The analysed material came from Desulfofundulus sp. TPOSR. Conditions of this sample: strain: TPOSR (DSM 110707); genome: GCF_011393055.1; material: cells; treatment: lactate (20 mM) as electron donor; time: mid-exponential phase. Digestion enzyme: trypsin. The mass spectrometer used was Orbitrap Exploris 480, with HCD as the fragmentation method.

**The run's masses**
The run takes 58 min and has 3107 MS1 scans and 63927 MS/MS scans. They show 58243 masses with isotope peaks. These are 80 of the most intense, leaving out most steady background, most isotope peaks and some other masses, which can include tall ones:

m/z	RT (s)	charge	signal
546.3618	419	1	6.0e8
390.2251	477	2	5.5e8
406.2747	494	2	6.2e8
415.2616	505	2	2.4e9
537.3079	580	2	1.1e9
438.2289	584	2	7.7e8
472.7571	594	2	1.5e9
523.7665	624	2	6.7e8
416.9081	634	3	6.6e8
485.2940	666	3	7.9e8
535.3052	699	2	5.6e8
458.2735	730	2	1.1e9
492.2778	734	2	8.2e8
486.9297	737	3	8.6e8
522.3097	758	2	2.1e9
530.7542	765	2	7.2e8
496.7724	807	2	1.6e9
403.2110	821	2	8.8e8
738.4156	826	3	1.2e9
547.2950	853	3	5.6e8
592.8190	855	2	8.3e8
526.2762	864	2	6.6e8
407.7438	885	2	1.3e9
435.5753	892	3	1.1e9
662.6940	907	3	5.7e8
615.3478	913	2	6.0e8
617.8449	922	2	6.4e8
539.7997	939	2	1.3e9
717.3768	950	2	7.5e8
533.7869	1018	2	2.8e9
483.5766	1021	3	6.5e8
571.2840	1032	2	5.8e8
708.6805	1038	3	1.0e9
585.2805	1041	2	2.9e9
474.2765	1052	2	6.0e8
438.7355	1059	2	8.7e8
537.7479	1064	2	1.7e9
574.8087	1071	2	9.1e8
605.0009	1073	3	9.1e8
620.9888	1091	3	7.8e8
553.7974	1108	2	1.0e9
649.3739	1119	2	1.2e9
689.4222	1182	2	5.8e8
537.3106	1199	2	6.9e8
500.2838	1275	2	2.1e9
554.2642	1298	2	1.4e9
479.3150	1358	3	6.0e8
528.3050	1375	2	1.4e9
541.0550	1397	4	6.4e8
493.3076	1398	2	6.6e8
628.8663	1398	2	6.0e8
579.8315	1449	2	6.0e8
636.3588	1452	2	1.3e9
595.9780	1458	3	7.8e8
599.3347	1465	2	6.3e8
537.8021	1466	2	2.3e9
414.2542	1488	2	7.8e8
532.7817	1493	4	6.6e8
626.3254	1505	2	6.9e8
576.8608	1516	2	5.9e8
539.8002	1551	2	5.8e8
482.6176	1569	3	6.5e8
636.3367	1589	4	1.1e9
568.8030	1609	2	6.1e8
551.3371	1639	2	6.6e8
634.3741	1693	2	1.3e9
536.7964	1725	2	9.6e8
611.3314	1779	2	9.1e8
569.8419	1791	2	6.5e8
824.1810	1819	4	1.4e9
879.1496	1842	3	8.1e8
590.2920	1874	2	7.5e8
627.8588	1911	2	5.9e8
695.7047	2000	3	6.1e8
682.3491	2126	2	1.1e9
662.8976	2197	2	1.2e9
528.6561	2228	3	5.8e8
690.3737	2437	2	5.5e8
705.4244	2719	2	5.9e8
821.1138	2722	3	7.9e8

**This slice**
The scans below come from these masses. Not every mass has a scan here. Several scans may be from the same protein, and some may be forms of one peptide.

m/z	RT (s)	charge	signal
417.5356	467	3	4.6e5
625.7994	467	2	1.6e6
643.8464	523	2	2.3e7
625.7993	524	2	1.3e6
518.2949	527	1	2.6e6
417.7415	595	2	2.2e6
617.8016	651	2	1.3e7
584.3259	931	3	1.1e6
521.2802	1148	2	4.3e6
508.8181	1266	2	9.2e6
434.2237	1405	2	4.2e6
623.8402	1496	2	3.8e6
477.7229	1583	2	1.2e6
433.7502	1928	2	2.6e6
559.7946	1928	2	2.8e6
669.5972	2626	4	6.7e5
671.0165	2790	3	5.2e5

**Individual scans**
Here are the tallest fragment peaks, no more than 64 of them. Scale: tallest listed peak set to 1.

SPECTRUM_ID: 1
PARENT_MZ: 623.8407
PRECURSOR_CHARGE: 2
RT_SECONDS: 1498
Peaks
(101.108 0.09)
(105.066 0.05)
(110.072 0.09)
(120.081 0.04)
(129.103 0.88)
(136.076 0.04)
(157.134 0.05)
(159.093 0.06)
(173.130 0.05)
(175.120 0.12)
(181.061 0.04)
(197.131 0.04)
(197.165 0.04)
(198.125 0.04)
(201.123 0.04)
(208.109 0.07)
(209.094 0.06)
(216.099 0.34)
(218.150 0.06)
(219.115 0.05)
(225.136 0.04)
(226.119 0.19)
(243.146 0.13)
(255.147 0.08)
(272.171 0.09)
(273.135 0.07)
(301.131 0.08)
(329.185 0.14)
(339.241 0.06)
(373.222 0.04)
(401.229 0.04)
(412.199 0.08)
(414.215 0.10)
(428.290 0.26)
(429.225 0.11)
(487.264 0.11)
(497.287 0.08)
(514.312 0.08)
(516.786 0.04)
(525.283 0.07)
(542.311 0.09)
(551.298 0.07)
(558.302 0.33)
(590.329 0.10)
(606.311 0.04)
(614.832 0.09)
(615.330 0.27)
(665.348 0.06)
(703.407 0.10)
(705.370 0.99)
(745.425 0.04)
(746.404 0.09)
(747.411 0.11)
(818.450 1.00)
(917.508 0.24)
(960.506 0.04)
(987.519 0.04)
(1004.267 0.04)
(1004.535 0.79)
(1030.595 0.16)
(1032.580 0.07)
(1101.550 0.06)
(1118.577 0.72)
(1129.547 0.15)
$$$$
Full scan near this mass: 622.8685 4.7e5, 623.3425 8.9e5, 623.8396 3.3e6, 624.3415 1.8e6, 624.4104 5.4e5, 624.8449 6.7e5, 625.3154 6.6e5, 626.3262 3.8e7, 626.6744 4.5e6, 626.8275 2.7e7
Annotated peaks: 175.120 y1; 272.171 y2; 373.222 y3; 487.264 y4; 558.302 y5; 705.370 y6; 818.450 y7; 1004.535 y8; 1118.577 y9; 243.146 b2; 429.225 b3; 542.311 b4; 255.147 y2-NH3; 987.519 y8-NH3; 1101.550 y9-NH3; 225.136 b2-H2O; 226.119 b2-NH3; 412.199 b3-NH3; 525.283 b4-NH3; 101.108 a1; 401.229 a3; 514.312 a4; 614.832 p-H2O++; 615.330 p-NH3++; 219.115 FA internal; 273.135 NW-CO internal; 301.131 NW internal; 414.215 NWL internal; 120.081 immonium F; 159.093 immonium W
Sequence: KNWLFANTPR
Probability: 99%
Close rivals: none found
Another precursor seems to contribute: SQLVDITSQVR (2+), giving 216.099 b2; 329.185 b3; 590.329 y5; 703.407 y6; 917.508 y8; 1030.595 y9

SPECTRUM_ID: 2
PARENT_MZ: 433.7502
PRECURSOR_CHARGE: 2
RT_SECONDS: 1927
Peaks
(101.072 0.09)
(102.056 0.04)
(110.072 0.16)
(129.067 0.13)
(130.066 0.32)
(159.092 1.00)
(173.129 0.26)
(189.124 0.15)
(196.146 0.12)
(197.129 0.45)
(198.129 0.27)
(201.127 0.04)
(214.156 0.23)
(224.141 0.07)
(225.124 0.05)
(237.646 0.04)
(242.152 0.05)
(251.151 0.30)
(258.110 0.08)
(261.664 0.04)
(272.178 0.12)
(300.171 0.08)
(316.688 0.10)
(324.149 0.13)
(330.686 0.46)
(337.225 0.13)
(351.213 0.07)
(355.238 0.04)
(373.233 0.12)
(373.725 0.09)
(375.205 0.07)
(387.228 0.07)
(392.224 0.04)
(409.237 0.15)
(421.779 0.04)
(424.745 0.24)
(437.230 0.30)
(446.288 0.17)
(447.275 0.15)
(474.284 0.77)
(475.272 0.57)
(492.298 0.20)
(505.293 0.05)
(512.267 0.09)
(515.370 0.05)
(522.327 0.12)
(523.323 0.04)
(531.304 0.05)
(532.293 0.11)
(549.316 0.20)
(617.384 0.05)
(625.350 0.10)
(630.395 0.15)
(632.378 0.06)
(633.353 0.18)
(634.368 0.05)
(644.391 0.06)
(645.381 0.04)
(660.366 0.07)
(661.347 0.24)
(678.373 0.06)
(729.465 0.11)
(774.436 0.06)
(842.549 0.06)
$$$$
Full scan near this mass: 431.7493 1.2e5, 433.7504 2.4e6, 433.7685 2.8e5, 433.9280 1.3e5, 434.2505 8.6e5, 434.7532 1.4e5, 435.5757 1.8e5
Annotated peaks: 189.124 y2; 375.205 y3; 512.267 y4; 625.350 y5; 242.152 b2; 355.238 b3; 492.298 b4; 678.373 b5; 224.141 b2-H2O; 225.124 b2-NH3; 337.225 b3-H2O; 474.284 b4-H2O; 475.272 b4-NH3; 237.646 b4-H2O++; 660.366 b5-H2O; 661.347 b5-NH3; 330.686 b5-H2O++; 774.436 b6-NH3; 387.228 b6-H2O++; 101.072 a1; 214.156 a2; 424.745 p-H2O++; 251.151 LH internal; 272.178 WL-CO internal; 300.171 WL internal; 324.149 HW internal; 437.230 LHW internal; 110.072 immonium H; 159.092 immonium W
Sequence: QILHWLG
Probability: 90%
Close rivals: none found

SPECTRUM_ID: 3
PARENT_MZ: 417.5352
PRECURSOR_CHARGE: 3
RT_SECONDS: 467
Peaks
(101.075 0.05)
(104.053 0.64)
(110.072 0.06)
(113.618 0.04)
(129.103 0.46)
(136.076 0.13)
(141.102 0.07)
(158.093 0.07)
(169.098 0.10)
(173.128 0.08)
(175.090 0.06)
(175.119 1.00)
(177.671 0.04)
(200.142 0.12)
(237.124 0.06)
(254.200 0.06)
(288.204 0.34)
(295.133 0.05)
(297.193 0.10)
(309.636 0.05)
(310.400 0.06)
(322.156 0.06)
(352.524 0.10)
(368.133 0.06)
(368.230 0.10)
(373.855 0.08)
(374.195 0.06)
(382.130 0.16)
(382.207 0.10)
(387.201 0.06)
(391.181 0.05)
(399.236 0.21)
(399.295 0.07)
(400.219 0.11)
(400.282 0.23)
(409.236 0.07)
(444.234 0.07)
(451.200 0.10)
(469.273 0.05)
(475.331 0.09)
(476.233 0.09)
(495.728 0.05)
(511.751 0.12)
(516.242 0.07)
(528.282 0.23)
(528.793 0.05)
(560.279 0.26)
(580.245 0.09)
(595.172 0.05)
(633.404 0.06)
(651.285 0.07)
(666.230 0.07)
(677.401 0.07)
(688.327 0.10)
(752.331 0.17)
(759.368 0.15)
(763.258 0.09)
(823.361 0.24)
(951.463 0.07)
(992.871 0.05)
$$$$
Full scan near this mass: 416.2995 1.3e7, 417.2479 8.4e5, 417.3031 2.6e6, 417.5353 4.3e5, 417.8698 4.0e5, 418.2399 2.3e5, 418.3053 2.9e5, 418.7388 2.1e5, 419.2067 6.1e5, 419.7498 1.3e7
Annotated peaks: -
Sequence: no peptide assigned

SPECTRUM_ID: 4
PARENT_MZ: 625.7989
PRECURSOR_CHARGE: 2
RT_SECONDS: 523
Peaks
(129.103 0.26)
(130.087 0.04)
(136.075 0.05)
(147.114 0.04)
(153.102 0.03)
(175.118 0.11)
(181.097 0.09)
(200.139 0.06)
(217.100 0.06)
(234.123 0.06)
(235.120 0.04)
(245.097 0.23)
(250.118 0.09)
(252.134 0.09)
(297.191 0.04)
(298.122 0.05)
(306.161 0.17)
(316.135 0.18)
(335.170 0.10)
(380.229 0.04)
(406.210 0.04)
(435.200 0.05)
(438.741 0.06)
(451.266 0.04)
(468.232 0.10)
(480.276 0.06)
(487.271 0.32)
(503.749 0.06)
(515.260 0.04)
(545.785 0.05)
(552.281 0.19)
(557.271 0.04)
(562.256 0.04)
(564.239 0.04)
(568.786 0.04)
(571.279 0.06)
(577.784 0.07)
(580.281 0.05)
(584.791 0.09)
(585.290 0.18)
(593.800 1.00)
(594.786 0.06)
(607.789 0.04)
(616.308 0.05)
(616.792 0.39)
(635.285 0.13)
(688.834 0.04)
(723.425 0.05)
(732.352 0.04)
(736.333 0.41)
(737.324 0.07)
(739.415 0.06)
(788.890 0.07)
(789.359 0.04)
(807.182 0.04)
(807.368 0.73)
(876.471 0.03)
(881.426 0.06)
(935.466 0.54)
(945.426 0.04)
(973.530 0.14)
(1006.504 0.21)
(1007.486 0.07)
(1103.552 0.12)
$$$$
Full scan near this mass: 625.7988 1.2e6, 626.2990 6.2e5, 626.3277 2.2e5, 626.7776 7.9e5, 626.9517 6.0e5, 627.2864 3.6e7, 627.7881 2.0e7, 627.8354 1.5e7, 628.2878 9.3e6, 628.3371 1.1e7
Annotated peaks: -
Sequence: unidentified

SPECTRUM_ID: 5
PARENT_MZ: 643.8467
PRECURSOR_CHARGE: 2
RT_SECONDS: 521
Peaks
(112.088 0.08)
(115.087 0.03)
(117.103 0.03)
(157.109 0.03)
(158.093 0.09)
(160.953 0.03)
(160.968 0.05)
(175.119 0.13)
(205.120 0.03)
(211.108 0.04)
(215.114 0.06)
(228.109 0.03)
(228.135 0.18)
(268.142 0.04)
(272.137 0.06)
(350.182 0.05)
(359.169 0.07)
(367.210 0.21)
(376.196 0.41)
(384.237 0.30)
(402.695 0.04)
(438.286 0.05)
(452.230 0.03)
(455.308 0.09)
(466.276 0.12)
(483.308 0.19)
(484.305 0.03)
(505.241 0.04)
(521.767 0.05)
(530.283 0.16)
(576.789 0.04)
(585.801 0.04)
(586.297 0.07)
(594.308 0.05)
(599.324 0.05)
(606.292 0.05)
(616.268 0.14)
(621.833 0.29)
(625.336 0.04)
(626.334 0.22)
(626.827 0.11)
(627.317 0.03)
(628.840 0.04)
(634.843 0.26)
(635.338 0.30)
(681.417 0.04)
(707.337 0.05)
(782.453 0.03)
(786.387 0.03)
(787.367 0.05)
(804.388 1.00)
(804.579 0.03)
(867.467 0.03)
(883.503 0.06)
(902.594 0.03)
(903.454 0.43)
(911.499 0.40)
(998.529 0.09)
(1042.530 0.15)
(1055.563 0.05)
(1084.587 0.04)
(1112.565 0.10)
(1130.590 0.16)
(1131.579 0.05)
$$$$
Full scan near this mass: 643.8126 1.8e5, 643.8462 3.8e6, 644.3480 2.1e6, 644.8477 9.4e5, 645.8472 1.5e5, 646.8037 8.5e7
Annotated peaks: 175.119 y1; 376.196 y4; 505.241 y5; 606.292 y6; 707.337 y7; 804.388 y8; 402.695 y8++; 903.454 y9; 452.230 y9++; 530.283 y10++; 594.308 y11++; 228.135 b2; 384.237 b3; 483.308 b4; 681.417 b6; 782.453 b7; 911.499 b8; 998.529 b9; 1055.563 b10; 1112.565 b11; 157.109 y1-H2O; 158.093 y1-NH3; 215.114 y2-NH3; 272.137 y3-NH3; 359.169 y4-NH3; 786.387 y8-H2O; 787.367 y8-NH3; 1042.530 y10-NH3; 521.767 y10-NH3++; 585.801 y11-NH3++; 211.108 b2-NH3; 367.210 b3-NH3; 466.276 b4-NH3; 455.308 a4; 883.503 a8; 634.843 p-H2O++; 635.338 p-NH3++; 112.088 immonium R-NH3
Sequence: VQRVPTTESGGR
Probability: 99%
Close rivals: none found

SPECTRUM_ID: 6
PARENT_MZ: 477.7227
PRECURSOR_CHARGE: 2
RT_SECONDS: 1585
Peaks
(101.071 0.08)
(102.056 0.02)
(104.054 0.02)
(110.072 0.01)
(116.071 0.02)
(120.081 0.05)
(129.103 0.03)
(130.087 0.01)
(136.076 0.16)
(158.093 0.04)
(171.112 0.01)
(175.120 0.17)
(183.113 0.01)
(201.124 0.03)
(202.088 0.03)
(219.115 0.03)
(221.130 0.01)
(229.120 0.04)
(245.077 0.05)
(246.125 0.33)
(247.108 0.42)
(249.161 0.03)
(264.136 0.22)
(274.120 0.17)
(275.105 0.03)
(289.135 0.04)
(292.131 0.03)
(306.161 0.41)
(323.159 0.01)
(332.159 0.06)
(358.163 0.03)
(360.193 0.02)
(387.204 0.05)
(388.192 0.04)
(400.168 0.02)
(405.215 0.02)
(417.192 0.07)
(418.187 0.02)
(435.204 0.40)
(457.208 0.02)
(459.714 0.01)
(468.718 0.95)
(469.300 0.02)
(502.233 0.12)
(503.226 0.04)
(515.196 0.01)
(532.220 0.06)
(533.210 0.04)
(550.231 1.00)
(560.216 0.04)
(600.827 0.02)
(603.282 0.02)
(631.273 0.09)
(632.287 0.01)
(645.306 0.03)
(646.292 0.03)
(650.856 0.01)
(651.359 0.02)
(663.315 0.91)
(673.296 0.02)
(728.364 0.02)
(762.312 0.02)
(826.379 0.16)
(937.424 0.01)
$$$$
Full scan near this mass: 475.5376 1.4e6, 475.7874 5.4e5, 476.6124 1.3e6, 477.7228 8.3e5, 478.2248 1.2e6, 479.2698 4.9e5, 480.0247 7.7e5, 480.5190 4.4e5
Annotated peaks: 175.120 y1; 306.161 y2; 435.204 y3; 550.231 y4; 663.315 y5; 332.159 y5++; 826.379 y6; 292.131 b2; 405.215 b3; 158.093 y1-NH3; 289.135 y2-NH3; 417.192 y3-H2O; 532.220 y4-H2O; 533.210 y4-NH3; 645.306 y5-H2O; 646.292 y5-NH3; 323.159 y5-H2O++; 274.120 b2-H2O; 275.105 b2-NH3; 387.204 b3-H2O; 388.192 b3-NH3; 502.233 b4-H2O; 631.273 b5-H2O; 762.312 b6-H2O; 101.071 a1; 264.136 a2; 468.718 p-H2O++; 201.124 LD-CO internal; 229.120 LD internal; 245.077 DE internal; 358.163 LDE internal; 102.056 immonium E; 104.054 immonium M; 136.076 immonium Y
Sequence: QYLDEMR
Probability: 99%
Close rivals: none found

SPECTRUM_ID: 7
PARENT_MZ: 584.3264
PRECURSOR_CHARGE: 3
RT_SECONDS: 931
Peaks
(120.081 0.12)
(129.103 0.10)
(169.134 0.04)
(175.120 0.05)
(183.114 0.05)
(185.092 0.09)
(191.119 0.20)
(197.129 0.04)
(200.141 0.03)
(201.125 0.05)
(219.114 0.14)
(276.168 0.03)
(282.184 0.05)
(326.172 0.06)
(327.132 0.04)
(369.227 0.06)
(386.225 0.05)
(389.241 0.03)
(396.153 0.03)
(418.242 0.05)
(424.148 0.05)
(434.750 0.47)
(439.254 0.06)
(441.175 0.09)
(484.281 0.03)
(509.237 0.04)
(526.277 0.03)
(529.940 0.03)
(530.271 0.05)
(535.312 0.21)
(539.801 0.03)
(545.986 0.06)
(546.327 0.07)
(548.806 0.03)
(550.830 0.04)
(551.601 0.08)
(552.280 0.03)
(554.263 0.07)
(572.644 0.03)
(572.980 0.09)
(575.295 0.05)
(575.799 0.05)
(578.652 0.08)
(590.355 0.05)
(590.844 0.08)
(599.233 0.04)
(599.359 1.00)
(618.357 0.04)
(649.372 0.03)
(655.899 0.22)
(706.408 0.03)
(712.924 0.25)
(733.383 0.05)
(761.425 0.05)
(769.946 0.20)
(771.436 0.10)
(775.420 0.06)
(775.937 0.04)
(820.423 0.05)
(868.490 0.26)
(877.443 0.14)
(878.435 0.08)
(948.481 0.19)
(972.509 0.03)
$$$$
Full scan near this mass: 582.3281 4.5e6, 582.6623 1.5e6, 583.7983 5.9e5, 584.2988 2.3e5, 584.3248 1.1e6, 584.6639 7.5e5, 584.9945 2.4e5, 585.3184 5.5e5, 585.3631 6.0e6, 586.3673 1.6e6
Annotated peaks: 550.830 y9++; 599.359 y10++; 655.899 y11++; 712.924 y12++; 769.946 y13++; 545.986 y14+++; 327.132 b3; 441.175 b4; 554.263 b5; 129.103 y1-H2O; 200.141 y3-NH3++; 590.355 y10-H2O++; 590.844 y10-NH3++; 761.425 y13-NH3++; 424.148 b4-NH3; 185.092 a2; 578.652 p-NH3+++
Sequence: DPNNIPTNRAELIRK
Probability: 90%
Close rivals: none found

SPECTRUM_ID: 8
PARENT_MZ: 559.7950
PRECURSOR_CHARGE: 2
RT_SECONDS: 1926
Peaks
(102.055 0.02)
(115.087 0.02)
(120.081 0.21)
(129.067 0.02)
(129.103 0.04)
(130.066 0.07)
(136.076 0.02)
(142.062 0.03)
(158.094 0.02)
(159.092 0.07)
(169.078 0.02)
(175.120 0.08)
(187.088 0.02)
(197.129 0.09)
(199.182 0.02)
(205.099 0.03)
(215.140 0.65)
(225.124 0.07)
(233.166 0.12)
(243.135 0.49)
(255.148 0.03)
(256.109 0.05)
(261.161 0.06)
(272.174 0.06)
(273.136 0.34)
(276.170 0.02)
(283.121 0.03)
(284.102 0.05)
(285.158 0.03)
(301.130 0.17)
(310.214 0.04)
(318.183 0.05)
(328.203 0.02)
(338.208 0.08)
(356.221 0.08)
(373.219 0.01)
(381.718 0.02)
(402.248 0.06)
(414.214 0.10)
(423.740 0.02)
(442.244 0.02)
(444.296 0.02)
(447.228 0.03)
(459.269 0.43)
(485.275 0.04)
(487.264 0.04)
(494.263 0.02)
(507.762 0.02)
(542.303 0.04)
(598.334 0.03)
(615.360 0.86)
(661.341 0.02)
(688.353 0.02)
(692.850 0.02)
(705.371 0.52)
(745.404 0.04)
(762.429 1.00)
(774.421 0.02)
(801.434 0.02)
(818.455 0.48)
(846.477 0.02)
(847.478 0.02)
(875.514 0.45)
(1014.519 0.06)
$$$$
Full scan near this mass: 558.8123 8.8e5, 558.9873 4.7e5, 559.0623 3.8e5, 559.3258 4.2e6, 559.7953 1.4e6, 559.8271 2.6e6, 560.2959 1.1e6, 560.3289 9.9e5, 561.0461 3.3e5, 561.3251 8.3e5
Compared with scan 1, the neutral mass is about 128.09 Da lighter. Shared peaks include that scan's y1, y2, y3, y4, y6 and y7. Moved by the same mass: scan 1's b3 to 301.130 (b2 here), b4 to 414.214 (b3 here).
Annotated peaks: 175.120 y1; 272.174 y2; 373.219 y3; 487.264 y4; 705.371 y6; 818.455 y7; 301.130 b2; 414.214 b3; 158.094 y1-NH3; 255.148 y2-NH3; 801.434 y7-NH3; 494.263 y8-NH3++; 283.121 b2-H2O; 284.102 b2-NH3; 273.136 a2; 120.081 immonium F; 159.092 immonium W
Sequence: NWLFANTPR
Probability: 99%
Close rivals: none found
Another precursor seems to contribute: EIIFGVGGGIR (2+), giving 243.135 b2; 356.221 b3; 402.248 y4; 459.269 y5; 615.360 y7; 762.429 y8; 875.514 y9

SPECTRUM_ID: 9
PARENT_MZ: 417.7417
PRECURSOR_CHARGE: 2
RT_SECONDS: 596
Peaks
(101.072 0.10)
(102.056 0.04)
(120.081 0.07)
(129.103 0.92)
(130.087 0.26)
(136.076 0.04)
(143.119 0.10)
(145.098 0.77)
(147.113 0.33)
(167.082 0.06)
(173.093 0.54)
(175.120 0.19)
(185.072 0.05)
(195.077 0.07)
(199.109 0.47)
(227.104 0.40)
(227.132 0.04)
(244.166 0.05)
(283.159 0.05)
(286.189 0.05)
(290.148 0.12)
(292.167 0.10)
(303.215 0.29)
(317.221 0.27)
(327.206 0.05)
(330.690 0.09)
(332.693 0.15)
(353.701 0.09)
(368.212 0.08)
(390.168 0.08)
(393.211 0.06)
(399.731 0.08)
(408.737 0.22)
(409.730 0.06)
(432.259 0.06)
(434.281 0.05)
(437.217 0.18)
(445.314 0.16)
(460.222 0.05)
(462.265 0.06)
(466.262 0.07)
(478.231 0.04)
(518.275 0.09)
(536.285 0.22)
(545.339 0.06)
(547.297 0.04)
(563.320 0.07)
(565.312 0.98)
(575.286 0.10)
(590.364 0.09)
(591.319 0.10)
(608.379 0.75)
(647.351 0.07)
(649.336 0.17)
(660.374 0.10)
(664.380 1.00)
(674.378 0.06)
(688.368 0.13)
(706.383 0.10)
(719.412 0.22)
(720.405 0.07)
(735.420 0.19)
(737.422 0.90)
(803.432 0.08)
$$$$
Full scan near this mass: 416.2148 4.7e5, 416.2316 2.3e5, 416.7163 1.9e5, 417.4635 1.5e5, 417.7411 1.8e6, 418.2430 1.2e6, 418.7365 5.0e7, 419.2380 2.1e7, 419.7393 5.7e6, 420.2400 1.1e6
Annotated peaks: 147.113 y1; 317.221 y3; 445.314 y4; 608.379 y5; 737.422 y6; 227.104 b2; 390.168 b3; 575.286 b5; 688.368 b6; 129.103 y1-H2O; 130.087 y1-NH3; 719.412 y6-H2O; 199.109 a2; 660.374 a6; 408.737 p-H2O++; 478.231 EYKG internal; 102.056 immonium E; 136.076 immonium Y
Sequence: PEYKGLK
Probability: 99%
Close rivals: none found

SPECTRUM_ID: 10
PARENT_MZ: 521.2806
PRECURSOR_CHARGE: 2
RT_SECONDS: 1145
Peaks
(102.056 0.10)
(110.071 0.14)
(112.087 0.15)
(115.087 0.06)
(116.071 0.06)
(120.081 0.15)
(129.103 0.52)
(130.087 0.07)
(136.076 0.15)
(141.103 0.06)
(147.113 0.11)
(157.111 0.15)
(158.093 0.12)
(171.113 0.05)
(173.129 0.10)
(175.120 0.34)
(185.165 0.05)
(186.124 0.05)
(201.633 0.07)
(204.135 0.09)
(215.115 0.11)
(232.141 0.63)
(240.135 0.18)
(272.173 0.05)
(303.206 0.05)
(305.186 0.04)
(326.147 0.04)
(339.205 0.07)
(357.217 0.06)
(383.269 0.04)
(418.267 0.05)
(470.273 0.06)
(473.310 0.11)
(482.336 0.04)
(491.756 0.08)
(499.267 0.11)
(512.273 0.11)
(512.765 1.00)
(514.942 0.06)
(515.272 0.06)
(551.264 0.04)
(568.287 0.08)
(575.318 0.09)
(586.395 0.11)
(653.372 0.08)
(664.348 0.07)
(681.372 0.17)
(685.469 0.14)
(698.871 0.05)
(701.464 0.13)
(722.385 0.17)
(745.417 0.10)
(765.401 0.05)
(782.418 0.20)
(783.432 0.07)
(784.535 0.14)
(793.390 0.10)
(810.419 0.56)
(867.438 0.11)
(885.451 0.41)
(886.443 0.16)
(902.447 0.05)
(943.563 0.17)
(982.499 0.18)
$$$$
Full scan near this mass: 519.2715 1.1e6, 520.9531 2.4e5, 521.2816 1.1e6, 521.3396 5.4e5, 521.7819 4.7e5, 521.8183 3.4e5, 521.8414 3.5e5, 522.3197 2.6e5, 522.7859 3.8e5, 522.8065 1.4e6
Annotated peaks: 175.120 y1; 232.141 y2; 575.318 y5; 722.385 y6; 885.451 y7; 568.287 b4; 681.372 b5; 810.419 b6; 867.438 b7; 157.111 y1-H2O; 158.093 y1-NH3; 215.115 y2-NH3; 551.264 b4-NH3; 664.348 b5-NH3; 793.390 b6-NH3; 782.418 a6; 512.273 p-H2O++; 512.765 p-NH3++; 102.056 immonium E; 112.087 immonium R-NH3; 120.081 immonium F; 136.076 immonium Y
Sequence: RYFTLEGR
Probability: 99%
Close rivals: none found
Another precursor seems to contribute: EKVVIGLVGK (2+), giving 147.113 y1; 204.135 y2; 303.206 y3; 357.217 b3; 473.310 y5; 586.395 y6; 685.469 y7; 784.535 y8

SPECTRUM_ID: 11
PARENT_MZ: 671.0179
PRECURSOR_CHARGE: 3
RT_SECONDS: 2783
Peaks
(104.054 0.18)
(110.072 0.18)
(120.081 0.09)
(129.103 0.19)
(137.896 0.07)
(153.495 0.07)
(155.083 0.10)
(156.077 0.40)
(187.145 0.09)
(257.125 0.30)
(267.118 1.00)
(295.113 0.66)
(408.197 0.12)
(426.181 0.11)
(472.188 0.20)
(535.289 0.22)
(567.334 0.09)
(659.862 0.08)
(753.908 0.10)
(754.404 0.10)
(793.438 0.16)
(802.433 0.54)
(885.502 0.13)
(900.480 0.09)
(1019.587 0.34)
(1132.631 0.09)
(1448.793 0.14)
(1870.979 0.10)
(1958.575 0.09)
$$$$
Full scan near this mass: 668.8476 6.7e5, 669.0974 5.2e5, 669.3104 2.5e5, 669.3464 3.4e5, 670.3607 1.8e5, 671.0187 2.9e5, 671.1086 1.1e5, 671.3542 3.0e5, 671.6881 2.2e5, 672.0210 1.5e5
Annotated peaks: 156.077 y1; 257.125 y2; 1019.587 y8; 659.862 y11++; 753.908 y13++; 802.433 y14++; 535.289 y14+++; 295.113 b2; 408.197 b3; 267.118 a2; 155.083 PG internal; 472.188 PGMAD internal; 104.054 immonium M; 110.072 immonium H; 754.404 y13++ isotope
Sequence: MYLPGMADLPLRWPITH
Probability: 90%
Close rivals: none found

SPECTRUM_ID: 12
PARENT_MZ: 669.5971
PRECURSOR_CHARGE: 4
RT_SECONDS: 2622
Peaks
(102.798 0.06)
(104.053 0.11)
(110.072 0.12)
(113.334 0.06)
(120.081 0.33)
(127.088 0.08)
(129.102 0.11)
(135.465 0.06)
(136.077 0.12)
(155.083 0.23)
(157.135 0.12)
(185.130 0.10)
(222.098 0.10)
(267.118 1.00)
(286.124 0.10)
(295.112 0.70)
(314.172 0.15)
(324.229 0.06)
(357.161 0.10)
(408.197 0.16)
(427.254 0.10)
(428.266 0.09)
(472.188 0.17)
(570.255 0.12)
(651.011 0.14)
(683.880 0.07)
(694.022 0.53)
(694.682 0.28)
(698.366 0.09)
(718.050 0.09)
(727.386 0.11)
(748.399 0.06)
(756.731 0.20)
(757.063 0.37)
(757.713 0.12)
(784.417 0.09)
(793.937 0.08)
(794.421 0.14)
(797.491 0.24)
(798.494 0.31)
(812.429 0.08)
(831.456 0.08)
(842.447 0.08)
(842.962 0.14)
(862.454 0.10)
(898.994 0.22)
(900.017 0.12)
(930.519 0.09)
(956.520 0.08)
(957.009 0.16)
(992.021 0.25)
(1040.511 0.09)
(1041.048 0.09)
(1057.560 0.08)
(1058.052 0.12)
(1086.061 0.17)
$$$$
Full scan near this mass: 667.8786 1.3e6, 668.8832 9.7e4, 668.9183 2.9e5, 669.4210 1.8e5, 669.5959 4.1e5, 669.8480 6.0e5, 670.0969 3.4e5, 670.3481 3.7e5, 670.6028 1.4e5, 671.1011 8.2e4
Compared with scan 11, this peptide measures about 664.33 Da heavier. Recurring here: scan 11's b2 and b3. Shifted by that mass, divided by the ion's charge: scan 11's y11++ to 992.021 (y17++ here), y13++ to 1086.061 (y19++ here), y14+++ to 756.731 (y20+++ here).
Annotated peaks: 570.255 y5; 793.937 y13++; 842.447 y14++; 898.994 y15++; 956.520 y16++; 992.021 y17++; 1057.560 y18++; 1086.061 y19++; 756.731 y20+++; 794.421 y21+++; 295.112 b2; 408.197 b3; 748.399 b19+++; 267.118 a2; 127.088 PG-CO internal; 155.083 PG internal; 286.124 PGM internal; 324.229 LPL internal; 357.161 PGMA internal; 472.188 PGMAD internal; 104.053 immonium M; 110.072 immonium H; 136.077 immonium Y; 757.063 y20+++ isotope
Sequence: MYLPGMADLPLRWPITHIHDEVA
Probability: 99%
Close rivals: none found

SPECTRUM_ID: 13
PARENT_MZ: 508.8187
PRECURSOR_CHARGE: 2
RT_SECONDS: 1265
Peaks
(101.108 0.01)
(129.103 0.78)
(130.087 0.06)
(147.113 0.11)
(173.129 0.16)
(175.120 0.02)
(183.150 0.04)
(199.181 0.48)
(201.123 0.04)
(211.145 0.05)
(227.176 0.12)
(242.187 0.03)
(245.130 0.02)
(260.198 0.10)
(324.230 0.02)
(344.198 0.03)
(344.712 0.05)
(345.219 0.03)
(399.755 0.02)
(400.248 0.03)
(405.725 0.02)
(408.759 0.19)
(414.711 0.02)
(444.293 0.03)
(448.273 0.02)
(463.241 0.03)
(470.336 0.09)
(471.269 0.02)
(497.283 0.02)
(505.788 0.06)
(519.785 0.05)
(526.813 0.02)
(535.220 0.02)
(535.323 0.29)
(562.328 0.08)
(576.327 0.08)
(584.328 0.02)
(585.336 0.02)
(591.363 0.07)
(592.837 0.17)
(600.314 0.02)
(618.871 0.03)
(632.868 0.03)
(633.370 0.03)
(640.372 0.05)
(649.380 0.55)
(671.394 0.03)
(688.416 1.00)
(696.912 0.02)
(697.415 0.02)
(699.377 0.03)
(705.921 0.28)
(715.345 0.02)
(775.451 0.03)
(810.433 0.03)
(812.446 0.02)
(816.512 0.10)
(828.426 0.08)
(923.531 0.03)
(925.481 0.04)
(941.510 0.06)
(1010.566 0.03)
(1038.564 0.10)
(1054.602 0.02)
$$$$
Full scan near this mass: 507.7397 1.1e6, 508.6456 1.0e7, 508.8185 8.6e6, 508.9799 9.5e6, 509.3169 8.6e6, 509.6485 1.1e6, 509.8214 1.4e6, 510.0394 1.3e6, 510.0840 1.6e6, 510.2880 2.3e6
Annotated peaks: 175.120 y1; 444.293 y4; 591.363 y5; 688.416 y6; 344.712 y6++; 816.512 y7; 408.759 y7++; 201.123 b2; 671.394 y6-NH3; 400.248 y7-NH3++; 173.129 a2; 344.198 PFV internal; 101.108 immonium K
Sequence: SIKPFVIGR
Probability: 99%
Close rivals: none found

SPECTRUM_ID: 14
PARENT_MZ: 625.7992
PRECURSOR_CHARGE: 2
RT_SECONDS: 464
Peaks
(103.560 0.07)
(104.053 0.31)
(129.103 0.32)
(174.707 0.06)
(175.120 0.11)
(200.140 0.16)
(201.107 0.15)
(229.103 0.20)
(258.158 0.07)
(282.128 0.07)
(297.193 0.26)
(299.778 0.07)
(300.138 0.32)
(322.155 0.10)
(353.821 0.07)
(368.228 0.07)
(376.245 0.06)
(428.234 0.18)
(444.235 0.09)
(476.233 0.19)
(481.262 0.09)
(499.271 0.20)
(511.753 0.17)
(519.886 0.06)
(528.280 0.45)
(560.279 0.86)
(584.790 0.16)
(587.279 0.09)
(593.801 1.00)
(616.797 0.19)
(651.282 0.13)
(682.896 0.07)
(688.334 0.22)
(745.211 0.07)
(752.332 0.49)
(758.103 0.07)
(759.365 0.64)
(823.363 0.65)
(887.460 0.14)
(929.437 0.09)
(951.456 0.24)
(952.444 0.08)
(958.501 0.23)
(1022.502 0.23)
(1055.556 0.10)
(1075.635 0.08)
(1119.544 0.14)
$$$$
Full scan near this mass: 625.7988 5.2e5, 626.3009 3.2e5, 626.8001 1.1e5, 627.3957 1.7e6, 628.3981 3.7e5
Annotated peaks: 175.120 y1; 322.155 y2; 752.332 y6; 823.363 y7; 951.456 y8; 476.233 y8++; 1022.502 y9; 511.753 y9++; 1119.544 y10; 560.279 y10++; 229.103 b2; 300.138 b3; 428.234 b4; 499.271 b5; 929.437 b9; 258.158 y2-CH4SO; 759.365 y7-CH4SO; 887.460 y8-CH4SO; 444.235 y8-CH4SO++; 958.501 y9-CH4SO; 1055.556 y10-CH4SO; 528.280 y10-CH4SO++; 282.128 b3-H2O; 481.262 b5-H2O; 201.107 a2; 593.801 p-CH4SO++; 616.797 p-H2O++; 200.140 AK internal; 297.193 PAK internal; 368.228 PAKA internal; 104.053 immonium M
Sequence: MPAKASAE[+14.0157]EM[+15.9949]R
Probability: 40%
Close rivals: MPAKASAEE[+14.0157]M[+15.9949]R 40%; another sequence or form 20%
The doubt is over which residue is modified.

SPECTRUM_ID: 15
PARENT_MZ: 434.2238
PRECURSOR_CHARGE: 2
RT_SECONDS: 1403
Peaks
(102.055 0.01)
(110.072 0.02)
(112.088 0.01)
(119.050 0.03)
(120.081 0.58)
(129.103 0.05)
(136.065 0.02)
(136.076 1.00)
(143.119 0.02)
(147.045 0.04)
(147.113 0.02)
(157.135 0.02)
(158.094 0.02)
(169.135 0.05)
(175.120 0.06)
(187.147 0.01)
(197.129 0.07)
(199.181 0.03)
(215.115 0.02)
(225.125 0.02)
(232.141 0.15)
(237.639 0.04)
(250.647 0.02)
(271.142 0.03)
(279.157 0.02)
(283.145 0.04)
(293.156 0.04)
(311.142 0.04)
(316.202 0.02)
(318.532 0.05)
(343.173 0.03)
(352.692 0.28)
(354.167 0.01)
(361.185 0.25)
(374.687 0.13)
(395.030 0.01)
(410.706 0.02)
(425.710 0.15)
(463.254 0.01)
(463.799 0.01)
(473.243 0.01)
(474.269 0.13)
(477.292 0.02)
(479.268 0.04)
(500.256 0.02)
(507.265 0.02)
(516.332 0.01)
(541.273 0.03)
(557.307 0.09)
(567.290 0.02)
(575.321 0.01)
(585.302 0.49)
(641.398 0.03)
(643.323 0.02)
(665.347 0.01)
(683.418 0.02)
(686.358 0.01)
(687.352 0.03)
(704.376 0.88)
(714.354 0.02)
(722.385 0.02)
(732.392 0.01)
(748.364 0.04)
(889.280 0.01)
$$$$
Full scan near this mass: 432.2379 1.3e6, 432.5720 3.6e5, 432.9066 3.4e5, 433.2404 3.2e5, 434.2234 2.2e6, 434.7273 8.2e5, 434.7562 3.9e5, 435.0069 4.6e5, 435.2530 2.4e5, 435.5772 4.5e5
Relative to scan 10, the neutral mass is about 174.11 Da lighter. The peaks in common include scan 10's y1 and y2. Moved by the same mass: that scan's b5 to 507.265 (b4 here).
Annotated peaks: 175.120 y1; 232.141 y2; 361.185 y3; 474.269 y4; 237.639 y4++; 557.307 y5; 279.157 y5++; 704.376 y6; 352.692 y6++; 311.142 b2; 507.265 b4; 158.094 y1-NH3; 215.115 y2-NH3; 343.173 y3-H2O; 686.358 y6-H2O; 687.352 y6-NH3; 283.145 a2; 479.268 a4; 425.710 p-NH3++; 169.135 T[-18.0106]L-CO internal; 197.129 T[-18.0106]L internal; 473.243 FT[-18.0106]LE internal; 102.055 immonium E; 112.088 immonium R-NH3; 120.081 immonium F; 136.076 immonium Y
Sequence: YFT[-18.0106]LEGR
Probability: 90%
Close rivals: none found

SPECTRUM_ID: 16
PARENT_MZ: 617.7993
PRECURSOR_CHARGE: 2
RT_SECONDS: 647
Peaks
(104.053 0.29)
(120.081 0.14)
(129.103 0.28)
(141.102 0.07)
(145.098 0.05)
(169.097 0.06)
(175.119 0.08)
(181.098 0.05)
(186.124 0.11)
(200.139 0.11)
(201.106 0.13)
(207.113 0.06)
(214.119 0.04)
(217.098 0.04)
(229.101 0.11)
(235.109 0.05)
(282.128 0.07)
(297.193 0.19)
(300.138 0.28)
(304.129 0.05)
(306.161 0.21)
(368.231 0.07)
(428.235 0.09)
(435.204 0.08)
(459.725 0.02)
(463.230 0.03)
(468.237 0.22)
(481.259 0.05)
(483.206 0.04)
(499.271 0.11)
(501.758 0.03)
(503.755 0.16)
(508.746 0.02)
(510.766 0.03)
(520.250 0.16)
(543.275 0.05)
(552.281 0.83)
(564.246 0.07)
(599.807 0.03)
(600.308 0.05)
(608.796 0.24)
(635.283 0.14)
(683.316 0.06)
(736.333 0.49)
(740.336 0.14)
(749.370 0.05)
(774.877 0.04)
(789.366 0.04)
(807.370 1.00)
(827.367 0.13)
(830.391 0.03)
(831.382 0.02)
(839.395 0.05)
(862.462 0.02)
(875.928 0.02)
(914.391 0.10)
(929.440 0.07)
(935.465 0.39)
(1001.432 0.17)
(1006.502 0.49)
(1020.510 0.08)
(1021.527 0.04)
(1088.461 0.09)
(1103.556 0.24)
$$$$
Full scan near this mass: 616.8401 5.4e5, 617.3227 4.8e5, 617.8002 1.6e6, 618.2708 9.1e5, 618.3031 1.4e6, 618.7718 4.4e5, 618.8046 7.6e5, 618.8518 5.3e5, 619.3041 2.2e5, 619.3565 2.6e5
Annotated peaks: -
Sequence: unassigned

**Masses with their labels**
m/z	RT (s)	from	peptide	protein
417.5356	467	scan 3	no label	-
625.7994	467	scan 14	MPAKASAE[+14.0157]EM[+15.9949]R (only a guess)	Fe-S oxidoreductase (A0A1M6DAP5), if the peptide is right
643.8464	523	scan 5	VQRVPTTESGGR	prfA
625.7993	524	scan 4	no label	-
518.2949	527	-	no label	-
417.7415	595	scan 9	PEYKGLK	Fe-S oxidoreductase (A0A1M6DAP5)
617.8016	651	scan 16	no label	-
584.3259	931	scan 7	DPNNIPTNRAELIRK	Fe-S oxidoreductase (A0A1M6DAP5)
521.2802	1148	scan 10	RYFTLEGR	Fe-S oxidoreductase (A0A1M6DAP5)
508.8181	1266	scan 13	SIKPFVIGR	Transposase (A0A1M6FRJ3)
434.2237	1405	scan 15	YFT[-18.0106]LEGR	Fe-S oxidoreductase (A0A1M6DAP5)
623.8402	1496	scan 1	KNWLFANTPR	Transposase (A0A1M6FRJ3)
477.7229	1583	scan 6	QYLDEMR	Fe-S oxidoreductase (A0A1M6DAP5)
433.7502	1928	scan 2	QILHWLG	Fe-S oxidoreductase (A0A1M6DAP5)
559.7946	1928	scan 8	NWLFANTPR	Transposase (A0A1M6FRJ3)
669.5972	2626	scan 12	MYLPGMADLPLRWPITHIHDEVA	Fe-S oxidoreductase (A0A1M6DAP5)
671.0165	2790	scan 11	MYLPGMADLPLRWPITH	Fe-S oxidoreductase (A0A1M6DAP5)

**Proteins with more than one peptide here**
- Scans 1, 8 and 13: 3 peptides of Transposase (SAMN02745219_01524, A0A1M6FRJ3, Desulfofundulus thermosubterraneus). These scans cover residues 469-487 of its 549 residues.
- Scans 2, 6, 7, 9, 10, 11, 12 and 15: 8 peptides of Fe-S oxidoreductase (SAMN02745219_00879, A0A1M6DAP5, Desulfofundulus thermosubterraneus). These scans cover residues 2-8, 37-43, 74-88, 92-99, 150-156 and 298-320 of its 460 residues. Scan 14 may belong here too.